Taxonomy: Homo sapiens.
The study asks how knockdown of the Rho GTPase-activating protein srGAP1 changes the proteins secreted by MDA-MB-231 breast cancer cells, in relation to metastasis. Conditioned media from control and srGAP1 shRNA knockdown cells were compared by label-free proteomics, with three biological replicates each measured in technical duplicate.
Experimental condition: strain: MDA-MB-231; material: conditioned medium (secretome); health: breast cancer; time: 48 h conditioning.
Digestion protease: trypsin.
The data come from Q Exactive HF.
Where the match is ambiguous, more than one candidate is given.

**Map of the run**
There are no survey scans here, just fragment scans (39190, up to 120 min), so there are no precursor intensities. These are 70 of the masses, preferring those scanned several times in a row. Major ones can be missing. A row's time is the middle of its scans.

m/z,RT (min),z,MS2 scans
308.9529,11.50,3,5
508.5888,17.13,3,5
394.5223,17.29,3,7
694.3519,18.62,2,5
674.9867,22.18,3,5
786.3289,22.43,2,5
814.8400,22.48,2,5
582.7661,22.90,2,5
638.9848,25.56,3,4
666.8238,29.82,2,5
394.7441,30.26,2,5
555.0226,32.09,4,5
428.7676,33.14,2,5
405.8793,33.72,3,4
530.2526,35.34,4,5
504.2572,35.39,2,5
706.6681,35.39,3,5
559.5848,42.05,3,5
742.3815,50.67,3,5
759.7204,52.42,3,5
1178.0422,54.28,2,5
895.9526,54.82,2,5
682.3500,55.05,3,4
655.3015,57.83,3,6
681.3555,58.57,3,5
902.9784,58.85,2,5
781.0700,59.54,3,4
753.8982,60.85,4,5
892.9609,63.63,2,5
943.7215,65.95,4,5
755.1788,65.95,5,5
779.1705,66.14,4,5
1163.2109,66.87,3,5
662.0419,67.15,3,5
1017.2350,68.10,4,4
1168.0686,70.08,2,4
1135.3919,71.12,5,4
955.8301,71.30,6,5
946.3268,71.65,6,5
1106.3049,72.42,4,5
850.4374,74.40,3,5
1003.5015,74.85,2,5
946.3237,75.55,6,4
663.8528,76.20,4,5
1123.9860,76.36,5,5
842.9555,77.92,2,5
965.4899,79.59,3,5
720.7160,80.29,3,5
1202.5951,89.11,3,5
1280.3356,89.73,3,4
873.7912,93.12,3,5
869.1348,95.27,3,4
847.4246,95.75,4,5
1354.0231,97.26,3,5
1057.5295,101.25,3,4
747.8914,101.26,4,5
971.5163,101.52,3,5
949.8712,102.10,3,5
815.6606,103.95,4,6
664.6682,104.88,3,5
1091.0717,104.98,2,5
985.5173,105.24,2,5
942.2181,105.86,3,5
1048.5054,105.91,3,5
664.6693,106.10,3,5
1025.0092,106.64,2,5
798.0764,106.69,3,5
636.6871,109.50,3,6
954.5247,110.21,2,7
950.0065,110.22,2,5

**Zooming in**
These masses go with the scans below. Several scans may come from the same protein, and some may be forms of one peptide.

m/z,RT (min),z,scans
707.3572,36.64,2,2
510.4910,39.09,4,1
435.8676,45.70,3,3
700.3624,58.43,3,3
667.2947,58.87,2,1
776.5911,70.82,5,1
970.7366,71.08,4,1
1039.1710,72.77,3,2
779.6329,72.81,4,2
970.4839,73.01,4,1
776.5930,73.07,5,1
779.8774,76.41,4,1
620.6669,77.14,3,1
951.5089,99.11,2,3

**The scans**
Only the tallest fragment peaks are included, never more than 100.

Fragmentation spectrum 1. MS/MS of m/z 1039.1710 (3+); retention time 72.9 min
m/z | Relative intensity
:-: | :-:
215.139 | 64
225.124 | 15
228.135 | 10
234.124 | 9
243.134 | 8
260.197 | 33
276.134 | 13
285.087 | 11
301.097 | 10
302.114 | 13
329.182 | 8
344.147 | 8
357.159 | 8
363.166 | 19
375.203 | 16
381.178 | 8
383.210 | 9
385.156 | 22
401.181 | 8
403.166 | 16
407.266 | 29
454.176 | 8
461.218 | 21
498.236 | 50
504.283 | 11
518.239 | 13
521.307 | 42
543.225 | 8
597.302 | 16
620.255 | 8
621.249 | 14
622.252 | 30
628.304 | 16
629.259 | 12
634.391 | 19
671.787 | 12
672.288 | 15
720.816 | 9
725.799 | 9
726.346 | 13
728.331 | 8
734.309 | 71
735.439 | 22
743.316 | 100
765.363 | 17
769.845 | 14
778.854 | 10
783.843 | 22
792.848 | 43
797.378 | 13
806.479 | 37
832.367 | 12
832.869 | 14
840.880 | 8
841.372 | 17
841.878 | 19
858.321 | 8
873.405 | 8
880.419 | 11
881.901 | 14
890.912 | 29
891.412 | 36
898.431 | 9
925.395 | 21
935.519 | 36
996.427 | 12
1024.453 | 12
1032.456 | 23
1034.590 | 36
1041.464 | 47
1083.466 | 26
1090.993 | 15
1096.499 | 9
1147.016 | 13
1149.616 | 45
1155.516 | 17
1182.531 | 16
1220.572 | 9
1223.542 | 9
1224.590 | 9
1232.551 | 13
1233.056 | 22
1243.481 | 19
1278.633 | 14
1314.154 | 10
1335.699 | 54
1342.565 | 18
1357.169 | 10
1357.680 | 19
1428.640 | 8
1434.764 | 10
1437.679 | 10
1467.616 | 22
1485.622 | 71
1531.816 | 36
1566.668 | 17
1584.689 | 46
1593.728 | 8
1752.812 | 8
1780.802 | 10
Ions assigned: 260.197 y2, 407.266 y3, 521.307 y4, 634.391 y5, 735.439 y6, 806.479 y7, 935.519 y8, 1034.590 y9, 1149.616 y10, 1335.699 y11, 1434.764 y12, 1531.816 y13, 1357.169 y23^2, 243.134 b2, 403.166 b3, 858.321 b7, 629.259 b10^2, 1485.622 b12, 743.316 b12^2, 1584.689 b13, 792.848 b13^2, 841.372 b14^2, 1780.802 b15, 890.912 b15^2, 1041.464 b17^2, 1090.993 b18^2, 1155.516 b19^2, 504.283 y4-17, 225.124 b2-18, 385.156 b3-18, 543.225 b5-18, 620.255 b10-18^2, 1467.616 b12-18, 734.309 b12-18^2, 1566.668 b13-18, 783.843 b13-18^2, 832.367 b14-18^2, 832.869 b14-17^2, 881.901 b15-18^2, 1032.456 b17-18^2, 1147.016 b19-17^2, 1182.531 b20-17^2, 1232.551 b21-18^2, 1233.056 b21-17^2, 215.139 a2, 1752.812 a15, 228.135 int. LN, 302.114 int. WD, 329.182 int. TLN, 344.147 int. DVE, 375.203 int. LNF, 383.210 int. PVW, 401.181 int. VWD, 498.236 int. PVWD, 597.302 int. PVWDV, 726.346 int. PVWDVE, 841.878 b14^2 iso1, 891.412 b15^2 iso1, 1357.680 y23^2 iso1
Peptide call: ELC[+57.0215]SAC[+57.0215]HNERLDVPVWDVEATLNFLK (prob. 99%)

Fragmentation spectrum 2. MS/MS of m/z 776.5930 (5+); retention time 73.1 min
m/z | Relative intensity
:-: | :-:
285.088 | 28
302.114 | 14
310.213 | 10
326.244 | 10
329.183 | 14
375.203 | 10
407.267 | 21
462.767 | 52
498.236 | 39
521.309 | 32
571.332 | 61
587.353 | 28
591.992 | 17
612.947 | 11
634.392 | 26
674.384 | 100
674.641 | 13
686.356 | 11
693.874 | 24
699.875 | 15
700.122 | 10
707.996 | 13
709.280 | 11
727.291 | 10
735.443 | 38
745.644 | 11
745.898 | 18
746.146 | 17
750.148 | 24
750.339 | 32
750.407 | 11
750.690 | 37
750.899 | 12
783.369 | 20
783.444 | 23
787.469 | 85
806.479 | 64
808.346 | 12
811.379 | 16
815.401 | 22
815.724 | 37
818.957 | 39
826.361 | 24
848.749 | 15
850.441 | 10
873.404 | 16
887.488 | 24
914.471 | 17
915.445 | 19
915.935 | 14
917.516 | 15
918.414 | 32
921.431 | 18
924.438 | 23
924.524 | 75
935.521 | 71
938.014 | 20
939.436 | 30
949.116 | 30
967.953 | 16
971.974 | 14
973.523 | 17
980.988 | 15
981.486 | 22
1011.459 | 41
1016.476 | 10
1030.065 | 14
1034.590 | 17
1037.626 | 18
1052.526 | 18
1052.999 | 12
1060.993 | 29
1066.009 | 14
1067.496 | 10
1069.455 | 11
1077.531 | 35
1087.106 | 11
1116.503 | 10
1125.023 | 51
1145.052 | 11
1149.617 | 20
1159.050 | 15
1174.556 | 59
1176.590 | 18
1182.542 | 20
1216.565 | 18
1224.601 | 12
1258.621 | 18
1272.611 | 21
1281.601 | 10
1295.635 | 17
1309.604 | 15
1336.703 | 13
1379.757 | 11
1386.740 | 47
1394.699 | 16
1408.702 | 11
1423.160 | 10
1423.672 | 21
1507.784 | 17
Compared with scan 1, this peptide measures about 763.44 Da heavier. Shared peaks include that scan's y3, y4, y5, y6, y7, y8, y9 and y10. Shifted by that mass, divided by the ion's charge: scan 1's b12^2 to 1125.023 (b18^2 here), b13^2 to 1174.556 (b19^2 here), b15^2 to 1272.611 (b21^2 here), b17^2 to 1423.160 (b23^2 here).
Ions assigned: 407.267 y3, 521.309 y4, 634.392 y5, 735.443 y6, 806.479 y7, 935.521 y8, 1034.590 y9, 1149.617 y10, 811.379 b13^2, 1125.023 b18^2, 1174.556 b19^2, 783.369 b19^3, 815.724 b20^3, 1272.611 b21^2, 848.749 b21^3, 1423.160 b23^2, 949.116 b23^3, 917.516 y8-18, 1116.503 b18-17^2, 329.183 int. TLN, 375.203 int. LNF, 498.236 int. PVWD, 1423.672 b23^2 iso1
Peptide call: VQWPPRELC[+57.0215]SAC[+57.0215]HNERLDVPVWDVEATLNFLK (prob. 90%)

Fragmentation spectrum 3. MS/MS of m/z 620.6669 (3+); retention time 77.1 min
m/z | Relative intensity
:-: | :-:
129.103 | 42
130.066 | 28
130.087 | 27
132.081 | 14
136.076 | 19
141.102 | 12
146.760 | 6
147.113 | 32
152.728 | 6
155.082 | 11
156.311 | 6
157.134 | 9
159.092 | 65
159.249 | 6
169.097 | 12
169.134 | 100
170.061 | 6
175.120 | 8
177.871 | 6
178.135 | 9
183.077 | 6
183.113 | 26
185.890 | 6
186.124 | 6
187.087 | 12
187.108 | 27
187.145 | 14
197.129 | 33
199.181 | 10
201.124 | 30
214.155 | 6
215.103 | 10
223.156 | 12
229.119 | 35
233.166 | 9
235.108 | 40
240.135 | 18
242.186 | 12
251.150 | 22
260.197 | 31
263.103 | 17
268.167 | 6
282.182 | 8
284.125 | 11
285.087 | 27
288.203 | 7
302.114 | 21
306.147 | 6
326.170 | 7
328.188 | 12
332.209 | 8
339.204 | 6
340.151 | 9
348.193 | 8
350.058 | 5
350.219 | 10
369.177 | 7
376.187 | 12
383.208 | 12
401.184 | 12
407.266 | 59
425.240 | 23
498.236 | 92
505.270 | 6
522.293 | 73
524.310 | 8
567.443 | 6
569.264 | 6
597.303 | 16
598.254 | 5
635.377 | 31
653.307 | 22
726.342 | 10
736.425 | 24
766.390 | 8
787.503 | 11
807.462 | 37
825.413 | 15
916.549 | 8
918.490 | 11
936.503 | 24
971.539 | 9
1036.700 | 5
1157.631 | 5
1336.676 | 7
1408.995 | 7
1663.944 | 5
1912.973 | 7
Ions assigned: 147.113 y1, 260.197 y2, 407.266 y3, 522.293 y4, 635.377 y5, 736.425 y6, 807.462 y7, 936.503 y8, 1336.676 y11, 229.119 b2, 328.188 b3, 425.240 b4, 524.310 b5, 825.413 b7, 129.103 y1-18, 130.087 y1-17, 242.186 y2-18, 505.270 y4-17, 918.490 y8-18, 201.124 a2, 376.187 int. LN[+0.9840]F, 383.208 int. PVW, 401.184 int. VWD, 498.236 int. PVWD, 597.303 int. PVWDV, 726.342 int. PVWDVE, 159.092 immonium W
Peptide call: LDVPVWDVEATLN[+0.9840]FLK (prob. 99%)

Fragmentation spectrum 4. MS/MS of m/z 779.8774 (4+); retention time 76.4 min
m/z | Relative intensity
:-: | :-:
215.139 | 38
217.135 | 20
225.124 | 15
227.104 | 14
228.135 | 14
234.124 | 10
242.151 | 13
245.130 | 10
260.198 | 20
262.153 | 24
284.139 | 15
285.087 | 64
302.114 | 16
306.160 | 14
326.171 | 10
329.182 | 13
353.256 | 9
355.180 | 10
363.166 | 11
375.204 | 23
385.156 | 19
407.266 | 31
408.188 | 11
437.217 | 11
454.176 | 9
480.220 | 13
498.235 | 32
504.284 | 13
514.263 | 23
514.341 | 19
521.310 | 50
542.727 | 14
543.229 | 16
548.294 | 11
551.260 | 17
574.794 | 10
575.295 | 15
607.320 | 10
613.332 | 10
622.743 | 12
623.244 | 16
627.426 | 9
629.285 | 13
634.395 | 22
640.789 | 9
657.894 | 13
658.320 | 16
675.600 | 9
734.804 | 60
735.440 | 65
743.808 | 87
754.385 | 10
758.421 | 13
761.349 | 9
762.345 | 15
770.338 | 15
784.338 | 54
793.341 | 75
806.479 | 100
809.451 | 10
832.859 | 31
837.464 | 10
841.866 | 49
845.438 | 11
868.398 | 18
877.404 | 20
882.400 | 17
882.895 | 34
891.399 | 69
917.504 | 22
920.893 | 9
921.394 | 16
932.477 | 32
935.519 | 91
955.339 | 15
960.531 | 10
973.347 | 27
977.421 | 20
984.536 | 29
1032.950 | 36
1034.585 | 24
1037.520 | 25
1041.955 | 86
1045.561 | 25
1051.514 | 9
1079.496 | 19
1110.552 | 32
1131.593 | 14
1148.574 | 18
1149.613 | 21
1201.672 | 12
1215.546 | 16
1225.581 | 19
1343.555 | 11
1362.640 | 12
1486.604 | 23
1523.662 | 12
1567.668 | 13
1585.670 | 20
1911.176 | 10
Against scan 1, this peptide measures about 0.99 Da heavier. Recurring here: scan 1's y3, y4, y5, y6, y7, y8, y9 and y10. Shifted by that mass, divided by the ion's charge: that scan's b12 to 1486.604, b12^2 to 743.808, b13 to 1585.670, b13^2 to 793.341, b14^2 to 841.866.
Ions assigned: 260.198 y2, 407.266 y3, 521.310 y4, 634.395 y5, 735.440 y6, 806.479 y7, 935.519 y8, 1034.585 y9, 1149.613 y10, 973.347 b8, 1486.604 b12, 743.808 b12^2, 1585.670 b13, 793.341 b13^2, 841.866 b14^2, 891.399 b15^2, 1041.955 b17^2, 504.284 y4-17, 917.504 y8-18, 1131.593 y10-18, 225.124 b2-18, 385.156 b3-18, 543.229 b5-18, 955.339 b8-18, 734.804 b12-18^2, 1567.668 b13-18, 784.338 b13-18^2, 832.859 b14-18^2, 882.400 b15-18^2, 882.895 b15-17^2, 1032.950 b17-18^2, 215.139 a2, 228.135 int. LN, 302.114 int. WD, 329.182 int. TLN, 375.204 int. LNF, 498.235 int. PVWD, 514.263 int. N[+0.9840]ERL
Peptide call: ELC[+57.0215]SAC[+57.0215]HN[+0.9840]ERLDVPVWDVEATLNFLK (prob. 95%)

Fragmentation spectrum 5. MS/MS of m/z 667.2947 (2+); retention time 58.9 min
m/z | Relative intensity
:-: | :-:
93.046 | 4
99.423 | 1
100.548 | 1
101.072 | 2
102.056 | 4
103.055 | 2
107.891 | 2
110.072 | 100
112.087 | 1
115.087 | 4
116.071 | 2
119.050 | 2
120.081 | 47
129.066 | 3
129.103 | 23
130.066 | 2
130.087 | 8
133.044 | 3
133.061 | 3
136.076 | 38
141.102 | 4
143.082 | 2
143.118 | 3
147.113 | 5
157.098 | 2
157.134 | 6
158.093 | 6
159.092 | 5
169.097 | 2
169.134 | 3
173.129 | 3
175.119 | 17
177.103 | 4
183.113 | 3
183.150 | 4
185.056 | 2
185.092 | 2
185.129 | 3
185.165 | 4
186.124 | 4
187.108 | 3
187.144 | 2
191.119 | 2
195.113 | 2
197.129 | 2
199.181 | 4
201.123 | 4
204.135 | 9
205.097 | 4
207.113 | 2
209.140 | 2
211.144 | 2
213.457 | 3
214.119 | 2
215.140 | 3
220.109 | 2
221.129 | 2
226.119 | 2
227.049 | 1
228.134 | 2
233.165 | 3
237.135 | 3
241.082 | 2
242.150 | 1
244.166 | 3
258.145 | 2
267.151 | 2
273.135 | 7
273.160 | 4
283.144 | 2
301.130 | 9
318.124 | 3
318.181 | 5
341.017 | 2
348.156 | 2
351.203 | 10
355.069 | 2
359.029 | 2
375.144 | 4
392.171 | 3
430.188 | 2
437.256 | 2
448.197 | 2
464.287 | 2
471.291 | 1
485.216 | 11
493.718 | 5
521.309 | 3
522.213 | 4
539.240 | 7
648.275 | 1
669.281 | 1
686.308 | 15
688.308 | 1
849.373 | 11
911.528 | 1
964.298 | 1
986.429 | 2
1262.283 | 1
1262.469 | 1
Ions assigned: 175.119 y1, 392.171 y3, 539.240 y4, 686.308 y5, 849.373 y6, 986.429 y7, 493.718 y7^2, 348.156 b3, 485.216 b4, 648.275 b5, 158.093 y1-17, 318.124 y2-17, 375.144 y3-17, 522.213 y4-17, 669.281 y5-17, 177.103 int. FG-28, 205.097 int. FG, 209.140 int. VH-28, 237.135 int. VH, 273.135 int. HY-28, 301.130 int. HY, 448.197 int. HYF, 110.072 immonium H, 112.087 immonium R-17, 120.081 immonium F, 133.044 immonium C(cam), 136.076 immonium Y
Peptide call: [+27.9949]-GYVHYFFGC[+57.0215]R (prob. 80%); anything else (prob. 20%)

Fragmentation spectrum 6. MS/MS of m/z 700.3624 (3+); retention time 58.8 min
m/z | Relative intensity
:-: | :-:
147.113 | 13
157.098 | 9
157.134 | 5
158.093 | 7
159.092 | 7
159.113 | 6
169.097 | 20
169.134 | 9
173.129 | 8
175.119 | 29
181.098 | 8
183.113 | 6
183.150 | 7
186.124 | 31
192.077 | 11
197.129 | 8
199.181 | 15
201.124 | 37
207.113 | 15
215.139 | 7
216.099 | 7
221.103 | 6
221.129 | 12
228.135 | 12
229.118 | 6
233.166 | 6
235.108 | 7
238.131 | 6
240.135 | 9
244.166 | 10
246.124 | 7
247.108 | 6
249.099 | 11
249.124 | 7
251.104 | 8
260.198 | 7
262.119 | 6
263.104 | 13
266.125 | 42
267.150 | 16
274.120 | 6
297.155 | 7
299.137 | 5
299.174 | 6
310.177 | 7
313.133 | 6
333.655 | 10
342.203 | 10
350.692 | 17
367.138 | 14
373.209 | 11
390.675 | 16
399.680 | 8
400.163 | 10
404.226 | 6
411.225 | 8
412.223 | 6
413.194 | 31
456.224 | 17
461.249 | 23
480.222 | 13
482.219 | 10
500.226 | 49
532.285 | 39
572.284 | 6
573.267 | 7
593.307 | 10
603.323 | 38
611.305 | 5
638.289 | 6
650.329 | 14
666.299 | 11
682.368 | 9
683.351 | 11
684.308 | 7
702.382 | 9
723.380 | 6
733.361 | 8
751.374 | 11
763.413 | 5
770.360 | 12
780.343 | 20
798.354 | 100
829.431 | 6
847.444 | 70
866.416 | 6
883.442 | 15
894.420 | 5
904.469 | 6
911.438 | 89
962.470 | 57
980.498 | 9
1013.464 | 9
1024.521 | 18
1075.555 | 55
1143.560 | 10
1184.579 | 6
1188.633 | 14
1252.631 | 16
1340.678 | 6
Ions assigned: 175.119 y1, 404.226 y4, 461.249 y5, 532.285 y6, 603.323 y7, 350.692 y8^2, 847.444 y9, 962.470 y10, 1075.555 y11, 1188.633 y12, 266.125 b2, 413.194 b3, 500.226 b4, 684.308 b6, 798.354 b7, 399.680 b7^2, 911.438 b8, 456.224 b8^2, 1024.521 b9, 1252.631 b11, 158.093 y1-17, 682.368 y8-18, 683.351 y8-17, 829.431 y9-18, 482.219 b4-18, 666.299 b6-18, 333.655 b6-18^2, 780.343 b7-18, 390.675 b7-18^2, 894.420 b8-17, 238.131 a2, 770.360 a7, 883.442 a8, 169.097 int. PA, 201.124 int. LD-28, 207.113 int. FS-28, 216.099 int. AGS, 228.135 int. NI, 229.118 int. LD, 235.108 int. FS, 240.135 int. PAA, 263.104 int. DF, 297.155 int. PAAG, 299.137 int. PSN, 342.203 int. ILD
Peptide call: [+57.0215]-AHFSPSNIILDFPAAGSAAR (prob. 45%); AH[+57.0215]FSPSNIILDFPAAGSAAR (prob. 25%); anything else (prob. 30%)
Positional isomers that this scan does not fully resolve.

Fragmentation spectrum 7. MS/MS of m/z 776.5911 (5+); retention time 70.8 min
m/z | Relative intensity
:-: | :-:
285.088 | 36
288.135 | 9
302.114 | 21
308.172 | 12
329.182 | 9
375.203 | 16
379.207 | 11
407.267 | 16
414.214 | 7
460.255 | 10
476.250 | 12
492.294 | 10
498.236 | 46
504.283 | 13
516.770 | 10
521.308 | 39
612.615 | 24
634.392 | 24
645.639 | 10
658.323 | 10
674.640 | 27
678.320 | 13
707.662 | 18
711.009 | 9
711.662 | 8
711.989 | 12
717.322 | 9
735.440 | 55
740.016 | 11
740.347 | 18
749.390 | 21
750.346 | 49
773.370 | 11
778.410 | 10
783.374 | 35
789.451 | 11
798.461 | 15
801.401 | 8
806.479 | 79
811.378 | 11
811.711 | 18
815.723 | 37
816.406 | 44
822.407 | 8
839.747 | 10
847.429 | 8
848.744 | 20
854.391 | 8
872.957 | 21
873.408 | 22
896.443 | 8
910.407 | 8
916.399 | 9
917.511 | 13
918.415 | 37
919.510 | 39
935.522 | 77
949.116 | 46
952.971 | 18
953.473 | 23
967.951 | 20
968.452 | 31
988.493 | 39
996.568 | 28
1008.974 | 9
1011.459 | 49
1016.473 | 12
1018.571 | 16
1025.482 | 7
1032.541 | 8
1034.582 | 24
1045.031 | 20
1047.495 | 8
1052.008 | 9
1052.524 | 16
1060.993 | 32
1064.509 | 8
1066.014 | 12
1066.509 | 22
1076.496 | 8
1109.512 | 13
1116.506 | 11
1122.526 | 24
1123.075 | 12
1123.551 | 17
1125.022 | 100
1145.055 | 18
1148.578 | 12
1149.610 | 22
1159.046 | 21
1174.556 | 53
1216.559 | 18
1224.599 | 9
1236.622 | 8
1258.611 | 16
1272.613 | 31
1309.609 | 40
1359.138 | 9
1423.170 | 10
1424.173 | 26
Same precursor as scan 2, but 2 min earlier. Shared peaks include scan 2's y3, y4, y5, y6, y7, y8, y9 and y10.
Ions assigned: 407.267 y3, 521.308 y4, 634.392 y5, 735.440 y6, 806.479 y7, 935.522 y8, 1034.582 y9, 1149.610 y10, 1123.551 y28^3, 414.214 b3, 811.378 b13^2, 1125.022 b18^2, 750.346 b18^3, 1174.556 b19^2, 783.374 b19^3, 815.723 b20^3, 1272.613 b21^2, 848.744 b21^3, 1423.170 b23^2, 949.116 b23^3, 504.283 y4-17, 789.451 y7-17, 917.511 y8-18, 1148.578 b9-18, 1116.506 b18-17^2, 329.182 int. TLN, 375.203 int. LNF, 476.250 int. TLNF, 498.236 int. PVWD
Peptide call: VQWPPRELC[+57.0215]SAC[+57.0215]HNERLDVPVWDVEATLNFLK (prob. 90%)

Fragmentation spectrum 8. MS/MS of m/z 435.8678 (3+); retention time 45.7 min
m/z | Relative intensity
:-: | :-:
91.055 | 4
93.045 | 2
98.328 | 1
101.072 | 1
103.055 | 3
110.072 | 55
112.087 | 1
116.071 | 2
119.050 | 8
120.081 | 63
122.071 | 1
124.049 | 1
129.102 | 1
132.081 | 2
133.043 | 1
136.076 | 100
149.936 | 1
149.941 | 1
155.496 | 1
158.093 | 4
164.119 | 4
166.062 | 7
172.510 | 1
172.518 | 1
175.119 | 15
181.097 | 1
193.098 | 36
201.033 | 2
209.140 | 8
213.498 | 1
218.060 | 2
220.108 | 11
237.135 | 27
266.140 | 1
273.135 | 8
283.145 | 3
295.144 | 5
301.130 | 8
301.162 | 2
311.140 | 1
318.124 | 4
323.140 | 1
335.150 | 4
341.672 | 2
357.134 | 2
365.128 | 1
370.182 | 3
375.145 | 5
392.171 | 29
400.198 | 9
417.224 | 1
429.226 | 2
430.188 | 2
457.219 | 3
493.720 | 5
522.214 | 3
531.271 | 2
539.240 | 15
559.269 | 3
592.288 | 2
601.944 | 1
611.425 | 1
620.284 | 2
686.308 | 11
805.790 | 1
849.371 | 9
Ions assigned: 175.119 y1, 335.150 y2, 392.171 y3, 539.240 y4, 686.308 y5, 849.371 y6, 493.720 y7^2, 457.219 b4, 620.284 b5, 158.093 y1-17, 318.124 y2-17, 375.145 y3-17, 522.214 y4-17, 220.108 b4-18^2, 193.098 a2, 429.226 a4, 592.288 a5, 430.188 p-17^3, 209.140 int. VH-28, 218.060 int. GC[+57.0215], 237.135 int. VH, 273.135 int. HY-28, 283.145 int. YF-28, 295.144 int. FF, 301.130 int. HY, 311.140 int. YF, 365.128 int. FGC[+57.0215], 400.198 int. YVH, 110.072 immonium H, 112.087 immonium R-17, 120.081 immonium F, 133.043 immonium C(cam), 136.076 immonium Y
Peptide call: GYVHYFFGC[+57.0215]R (prob. 99%)

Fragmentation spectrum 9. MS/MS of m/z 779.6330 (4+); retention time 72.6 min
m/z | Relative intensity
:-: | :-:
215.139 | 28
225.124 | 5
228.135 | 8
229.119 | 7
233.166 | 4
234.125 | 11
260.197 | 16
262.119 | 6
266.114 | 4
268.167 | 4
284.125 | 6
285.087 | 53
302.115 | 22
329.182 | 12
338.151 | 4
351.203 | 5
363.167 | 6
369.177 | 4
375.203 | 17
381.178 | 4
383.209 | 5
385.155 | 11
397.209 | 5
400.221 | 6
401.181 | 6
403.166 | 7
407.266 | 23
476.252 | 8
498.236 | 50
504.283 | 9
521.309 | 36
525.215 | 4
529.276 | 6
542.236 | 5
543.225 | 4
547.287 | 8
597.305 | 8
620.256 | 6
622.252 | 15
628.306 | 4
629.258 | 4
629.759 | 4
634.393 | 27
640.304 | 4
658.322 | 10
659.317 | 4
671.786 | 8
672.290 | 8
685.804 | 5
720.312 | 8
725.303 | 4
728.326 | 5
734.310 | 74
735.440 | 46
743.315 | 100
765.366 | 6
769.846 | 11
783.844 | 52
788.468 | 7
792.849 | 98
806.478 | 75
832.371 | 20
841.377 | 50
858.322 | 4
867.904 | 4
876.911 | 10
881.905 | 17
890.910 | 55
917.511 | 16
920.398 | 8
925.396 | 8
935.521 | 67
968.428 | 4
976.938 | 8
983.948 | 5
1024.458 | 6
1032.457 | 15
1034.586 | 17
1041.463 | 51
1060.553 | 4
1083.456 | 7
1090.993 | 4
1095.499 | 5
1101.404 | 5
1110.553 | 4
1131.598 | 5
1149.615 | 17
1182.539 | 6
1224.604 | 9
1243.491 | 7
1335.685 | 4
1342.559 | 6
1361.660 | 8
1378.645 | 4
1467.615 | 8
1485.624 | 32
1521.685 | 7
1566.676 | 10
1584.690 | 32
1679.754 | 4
The same neutral mass as scan 1, at another charge and at about the same time. The peaks in common include scan 1's y4, y5, y6, y7, y8, y9, y10 and y11.
Ions assigned: 260.197 y2, 407.266 y3, 521.309 y4, 634.393 y5, 735.440 y6, 806.478 y7, 935.521 y8, 1034.586 y9, 1149.615 y10, 1335.685 y11, 403.166 b3, 858.322 b7, 1101.404 b9, 629.258 b10^2, 685.804 b11^2, 1485.624 b12, 743.315 b12^2, 1584.690 b13, 792.849 b13^2, 841.377 b14^2, 890.910 b15^2, 983.948 b16^2, 1041.463 b17^2, 1090.993 b18^2, 504.283 y4-17, 788.468 y7-18, 917.511 y8-18, 1131.598 y10-18, 225.124 b2-18, 385.155 b3-18, 543.225 b5-18, 620.256 b10-18^2, 1467.615 b12-18, 734.310 b12-18^2, 1566.676 b13-18, 783.844 b13-18^2, 832.371 b14-18^2, 881.905 b15-18^2, 1032.457 b17-18^2, 215.139 a2, 228.135 int. LN, 229.119 int. LD, 234.125 int. NF-28, 262.119 int. NF, 302.115 int. WD, 329.182 int. TLN, 375.203 int. LNF, 383.209 int. PVW, 400.221 int. ATLN, 401.181 int. VWD, 476.252 int. TLNF, 498.236 int. PVWD, 597.305 int. PVWDV, 629.759 b10^2 iso1
Peptide call: ELC[+57.0215]SAC[+57.0215]HNERLDVPVWDVEATLNFLK (prob. 99%)

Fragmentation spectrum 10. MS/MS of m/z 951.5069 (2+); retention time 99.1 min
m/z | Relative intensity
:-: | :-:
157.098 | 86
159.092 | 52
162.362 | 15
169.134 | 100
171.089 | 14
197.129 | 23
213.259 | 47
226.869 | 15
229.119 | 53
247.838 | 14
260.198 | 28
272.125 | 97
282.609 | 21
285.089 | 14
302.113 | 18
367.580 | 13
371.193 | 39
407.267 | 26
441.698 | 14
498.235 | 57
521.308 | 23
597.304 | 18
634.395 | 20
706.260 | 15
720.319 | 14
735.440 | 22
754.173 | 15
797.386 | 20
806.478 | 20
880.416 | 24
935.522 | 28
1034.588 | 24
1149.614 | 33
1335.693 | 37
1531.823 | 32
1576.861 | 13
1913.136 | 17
Against scan 1, the neutral mass is about 1213.49 Da lighter. Recurring here: scan 1's y5, y6, y7, y8, y9, y10, y11 and y13. Moved by the same mass: scan 1's b12 to 272.125 (b2 here), b13 to 371.193 (b3 here).
Ions assigned: 260.198 y2, 407.267 y3, 521.308 y4, 634.395 y5, 735.440 y6, 806.478 y7, 935.522 y8, 1034.588 y9, 1149.614 y10, 1335.693 y11, 1531.823 y13, 157.098 b1, 272.125 b2, 371.193 b3, 169.134 int. VP-28, 197.129 int. VP, 229.119 int. VE, 302.113 int. WD, 498.235 int. PVWD, 597.304 int. PVWDV, 159.092 immonium W
Peptide call: [+43.0058]-LDVPVWDVEATLNFLK (prob. 90%)

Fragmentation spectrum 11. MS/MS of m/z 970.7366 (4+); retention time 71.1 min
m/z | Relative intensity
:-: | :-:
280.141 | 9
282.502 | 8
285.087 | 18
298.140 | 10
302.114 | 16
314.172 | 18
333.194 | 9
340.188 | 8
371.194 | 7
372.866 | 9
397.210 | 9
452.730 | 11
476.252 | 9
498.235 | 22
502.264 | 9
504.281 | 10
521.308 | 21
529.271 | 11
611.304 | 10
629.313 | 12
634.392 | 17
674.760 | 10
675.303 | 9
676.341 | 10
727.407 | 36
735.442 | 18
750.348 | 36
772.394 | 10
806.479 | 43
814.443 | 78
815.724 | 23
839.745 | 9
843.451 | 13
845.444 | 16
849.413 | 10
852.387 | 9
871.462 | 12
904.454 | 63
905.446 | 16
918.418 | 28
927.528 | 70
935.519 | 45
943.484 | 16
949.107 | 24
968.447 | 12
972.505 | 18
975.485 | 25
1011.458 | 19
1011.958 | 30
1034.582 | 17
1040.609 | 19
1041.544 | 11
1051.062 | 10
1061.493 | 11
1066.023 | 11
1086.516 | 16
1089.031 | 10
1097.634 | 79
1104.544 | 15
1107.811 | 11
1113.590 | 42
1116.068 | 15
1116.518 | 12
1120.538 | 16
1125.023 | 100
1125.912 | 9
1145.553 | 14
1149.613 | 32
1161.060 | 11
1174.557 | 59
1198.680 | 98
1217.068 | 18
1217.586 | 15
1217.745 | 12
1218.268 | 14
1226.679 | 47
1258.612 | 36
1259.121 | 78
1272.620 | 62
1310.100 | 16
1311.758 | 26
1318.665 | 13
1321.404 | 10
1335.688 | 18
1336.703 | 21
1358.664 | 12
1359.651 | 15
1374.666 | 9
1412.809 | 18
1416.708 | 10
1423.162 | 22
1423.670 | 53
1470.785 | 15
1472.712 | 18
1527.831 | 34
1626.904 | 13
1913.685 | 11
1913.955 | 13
Ions assigned: 521.308 y4, 634.392 y5, 735.442 y6, 806.479 y7, 935.519 y8, 1034.582 y9, 1149.613 y10, 1335.688 y11, 1125.023 b18^2, 750.348 b18^3, 1174.557 b19^2, 815.724 b20^3, 1272.620 b21^2, 1423.162 b23^2, 949.107 b23^3, 1472.712 b24^2, 504.281 y4-17, 1318.665 y11-17, 1116.518 b18-17^2, 476.252 int. TLNF, 498.235 int. PVWD, 1336.703 y11 iso1, 1423.670 b23^2 iso1
Peptide call: VQWPPRELC[+57.0215]SAC[+57.0215]HNERLDVPVWDVEATLNFLK picked at isotope +1 (prob. 90%)

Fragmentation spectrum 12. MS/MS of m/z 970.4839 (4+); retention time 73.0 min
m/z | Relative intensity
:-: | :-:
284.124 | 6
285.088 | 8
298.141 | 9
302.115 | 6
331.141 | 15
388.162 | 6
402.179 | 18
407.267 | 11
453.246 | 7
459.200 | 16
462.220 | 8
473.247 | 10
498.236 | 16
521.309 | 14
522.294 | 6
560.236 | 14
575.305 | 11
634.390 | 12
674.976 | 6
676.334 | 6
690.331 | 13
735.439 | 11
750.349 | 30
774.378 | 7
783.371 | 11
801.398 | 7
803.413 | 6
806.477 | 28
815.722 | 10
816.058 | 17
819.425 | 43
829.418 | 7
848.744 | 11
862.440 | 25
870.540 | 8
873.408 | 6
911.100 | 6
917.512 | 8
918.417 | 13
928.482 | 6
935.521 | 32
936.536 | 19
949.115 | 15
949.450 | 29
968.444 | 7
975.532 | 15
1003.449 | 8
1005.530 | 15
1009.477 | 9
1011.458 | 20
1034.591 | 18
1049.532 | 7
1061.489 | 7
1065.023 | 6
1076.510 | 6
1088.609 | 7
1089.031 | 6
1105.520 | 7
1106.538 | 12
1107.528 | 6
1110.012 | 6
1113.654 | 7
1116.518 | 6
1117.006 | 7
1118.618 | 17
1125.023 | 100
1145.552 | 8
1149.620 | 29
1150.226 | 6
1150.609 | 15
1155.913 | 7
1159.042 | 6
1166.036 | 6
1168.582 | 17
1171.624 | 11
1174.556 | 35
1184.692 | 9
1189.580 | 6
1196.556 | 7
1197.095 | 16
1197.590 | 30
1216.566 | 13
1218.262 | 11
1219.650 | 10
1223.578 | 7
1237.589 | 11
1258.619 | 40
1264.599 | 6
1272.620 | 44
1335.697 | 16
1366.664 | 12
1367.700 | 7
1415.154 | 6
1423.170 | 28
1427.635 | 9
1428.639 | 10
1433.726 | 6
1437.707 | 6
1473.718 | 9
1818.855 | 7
The same neutral mass as scan 7, in a different charge state, but 2 min later. Recurring here: that scan's y3, y4, y5, y6, y7, y8, y9 and y10.
Ions assigned: 407.267 y3, 521.309 y4, 634.390 y5, 735.439 y6, 806.477 y7, 935.521 y8, 1034.591 y9, 1149.620 y10, 575.305 y10^2, 1335.697 y11, 1155.913 y29^3, 1125.023 b18^2, 750.349 b18^3, 1174.556 b19^2, 783.371 b19^3, 815.722 b20^3, 1272.620 b21^2, 848.744 b21^3, 1423.170 b23^2, 949.115 b23^3, 917.512 y8-18, 1116.518 b18-17^2, 1166.036 b19-17^2, 498.236 int. PVWD, 816.058 b20^3 iso1, 949.450 b23^3 iso1
Peptide call: VQWPPRELC[+57.0215]SAC[+57.0215]HNERLDVPVWDVEATLNFLK (prob. 90%)
Probably mixed in: LKEMAEAYLGMPVANAVISVPAEFDLK, 3+, precursor 969.51. Ions: 522.294 y4, 819.425 y7, 1005.530 y9, 1049.532 b9, 1237.589 b11, 1433.726 b13

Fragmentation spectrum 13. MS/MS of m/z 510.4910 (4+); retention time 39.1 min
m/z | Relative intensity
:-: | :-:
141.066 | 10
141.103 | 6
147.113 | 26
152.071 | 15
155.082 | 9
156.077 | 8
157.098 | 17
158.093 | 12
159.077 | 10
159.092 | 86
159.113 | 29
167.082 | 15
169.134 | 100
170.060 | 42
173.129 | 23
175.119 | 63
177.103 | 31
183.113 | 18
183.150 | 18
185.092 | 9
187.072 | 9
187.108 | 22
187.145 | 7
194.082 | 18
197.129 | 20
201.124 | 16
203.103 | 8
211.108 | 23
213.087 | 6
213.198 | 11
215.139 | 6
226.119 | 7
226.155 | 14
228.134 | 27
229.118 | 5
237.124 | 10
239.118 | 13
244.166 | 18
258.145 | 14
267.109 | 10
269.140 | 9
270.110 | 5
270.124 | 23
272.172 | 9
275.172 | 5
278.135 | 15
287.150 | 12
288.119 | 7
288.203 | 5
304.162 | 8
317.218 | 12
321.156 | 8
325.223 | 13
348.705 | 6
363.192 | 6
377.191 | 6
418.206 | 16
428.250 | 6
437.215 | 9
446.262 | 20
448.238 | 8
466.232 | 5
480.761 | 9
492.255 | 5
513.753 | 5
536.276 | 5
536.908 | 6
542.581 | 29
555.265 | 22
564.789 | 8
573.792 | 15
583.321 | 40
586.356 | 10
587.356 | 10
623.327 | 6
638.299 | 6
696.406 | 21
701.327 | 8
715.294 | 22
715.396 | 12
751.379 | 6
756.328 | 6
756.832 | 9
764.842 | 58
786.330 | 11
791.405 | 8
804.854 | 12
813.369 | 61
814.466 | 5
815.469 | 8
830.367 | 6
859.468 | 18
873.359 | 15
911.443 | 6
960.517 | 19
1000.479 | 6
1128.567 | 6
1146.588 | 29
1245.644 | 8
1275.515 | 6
Ions assigned: 175.119 y1, 304.162 y2, 418.206 y3, 555.265 y4, 278.135 y4^2, 715.294 y5, 786.330 y6, 873.359 y7, 1275.515 y10, 764.842 y12^2, 813.369 y13^2, 542.581 y13^3, 228.134 b2, 158.093 y1-17, 756.328 y12-17^2, 804.854 y13-17^2, 211.108 b2-17, 159.092 immonium W, 756.832 y12-17^2 iso1
Peptide call: VQWPPRELC[+57.0215]SAC[+57.0215]HNER (prob. 99%)

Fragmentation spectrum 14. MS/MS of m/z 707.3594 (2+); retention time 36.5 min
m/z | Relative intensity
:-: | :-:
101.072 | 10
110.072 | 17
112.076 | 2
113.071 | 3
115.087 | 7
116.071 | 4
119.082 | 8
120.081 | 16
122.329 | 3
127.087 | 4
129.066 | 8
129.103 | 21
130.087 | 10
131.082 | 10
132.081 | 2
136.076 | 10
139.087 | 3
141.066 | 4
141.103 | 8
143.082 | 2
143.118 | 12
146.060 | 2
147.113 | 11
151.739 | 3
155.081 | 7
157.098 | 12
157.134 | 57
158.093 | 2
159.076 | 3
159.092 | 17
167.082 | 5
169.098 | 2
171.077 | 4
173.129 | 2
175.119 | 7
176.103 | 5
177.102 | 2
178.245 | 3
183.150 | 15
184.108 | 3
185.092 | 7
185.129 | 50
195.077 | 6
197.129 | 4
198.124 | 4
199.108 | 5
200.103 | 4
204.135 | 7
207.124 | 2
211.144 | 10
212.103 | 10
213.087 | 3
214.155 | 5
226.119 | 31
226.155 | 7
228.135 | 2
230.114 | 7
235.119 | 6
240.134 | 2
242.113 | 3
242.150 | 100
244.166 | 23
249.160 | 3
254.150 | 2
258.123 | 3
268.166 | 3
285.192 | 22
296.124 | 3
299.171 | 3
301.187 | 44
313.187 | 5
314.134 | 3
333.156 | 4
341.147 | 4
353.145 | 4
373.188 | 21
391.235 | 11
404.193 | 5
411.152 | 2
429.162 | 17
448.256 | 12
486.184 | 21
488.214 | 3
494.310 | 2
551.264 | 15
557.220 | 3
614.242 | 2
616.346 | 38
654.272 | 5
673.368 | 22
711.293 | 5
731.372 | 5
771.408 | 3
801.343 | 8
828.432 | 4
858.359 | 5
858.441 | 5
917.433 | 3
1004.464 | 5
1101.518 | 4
Ions assigned: 147.113 y1, 244.166 y2, 391.235 y3, 616.346 y5, 731.372 y6, 917.433 y7, 1004.464 y8, 1101.518 y9, 551.264 y9^2, 185.129 b2, 242.150 b3, 313.187 b4, 129.103 y1-18, 130.087 y1-17, 226.155 y2-18, 157.134 a2, 214.155 a3, 285.192 a4, 200.103 int. AGA, 226.119 int. GAP, 341.147 int. DPQ, 373.188 int. PQF, 486.184 int. PSE[+57.0215]D, 488.214 int. DPQF, 711.293 int. PSE[+57.0215]DPQ, 101.072 immonium Q, 120.081 immonium F
Peptide call: LAGAPSE[+57.0215]DPQFPK (prob. 75%); anything else (prob. 25%)

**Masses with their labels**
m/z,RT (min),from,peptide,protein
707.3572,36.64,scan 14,LAGAPSE[+57.0215]DPQFPK (uncertain),"QSOX1, if the peptide is right"
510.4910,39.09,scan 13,VQWPPRELC[+57.0215]SAC[+57.0215]HNER,QSOX1
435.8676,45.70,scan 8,GYVHYFFGC[+57.0215]R,QSOX1
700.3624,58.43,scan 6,[+57.0215]-AHFSPSNIILDFPAAGSAAR (only a guess),"QSOX1, if the peptide is right"
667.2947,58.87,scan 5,[+27.9949]-GYVHYFFGC[+57.0215]R (uncertain),"QSOX1, if the peptide is right"
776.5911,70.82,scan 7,VQWPPRELC[+57.0215]SAC[+57.0215]HNERLDVPVWDVEATLNFLK,QSOX1
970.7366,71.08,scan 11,VQWPPRELC[+57.0215]SAC[+57.0215]HNERLDVPVWDVEATLNFLK picked at isotope +1,QSOX1
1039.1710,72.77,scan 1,ELC[+57.0215]SAC[+57.0215]HNERLDVPVWDVEATLNFLK,QSOX1
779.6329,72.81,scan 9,ELC[+57.0215]SAC[+57.0215]HNERLDVPVWDVEATLNFLK,QSOX1
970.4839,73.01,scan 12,VQWPPRELC[+57.0215]SAC[+57.0215]HNERLDVPVWDVEATLNFLK,QSOX1
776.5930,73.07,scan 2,VQWPPRELC[+57.0215]SAC[+57.0215]HNERLDVPVWDVEATLNFLK,QSOX1
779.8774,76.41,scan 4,ELC[+57.0215]SAC[+57.0215]HN[+0.9840]ERLDVPVWDVEATLNFLK,QSOX1
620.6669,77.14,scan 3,LDVPVWDVEATLN[+0.9840]FLK,QSOX1
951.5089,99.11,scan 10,[+43.0058]-LDVPVWDVEATLNFLK,QSOX1

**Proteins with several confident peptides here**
- Scans 1, 2, 3, 4, 7, 8, 9, 10, 11, 12 and 13: 5 peptides of Sulfhydryl oxidase 1 (QSOX1, O00391). These scans cover residues 441-450 and 501-532 of its 747 residues. Scans 5, 6 and 14 may belong here too.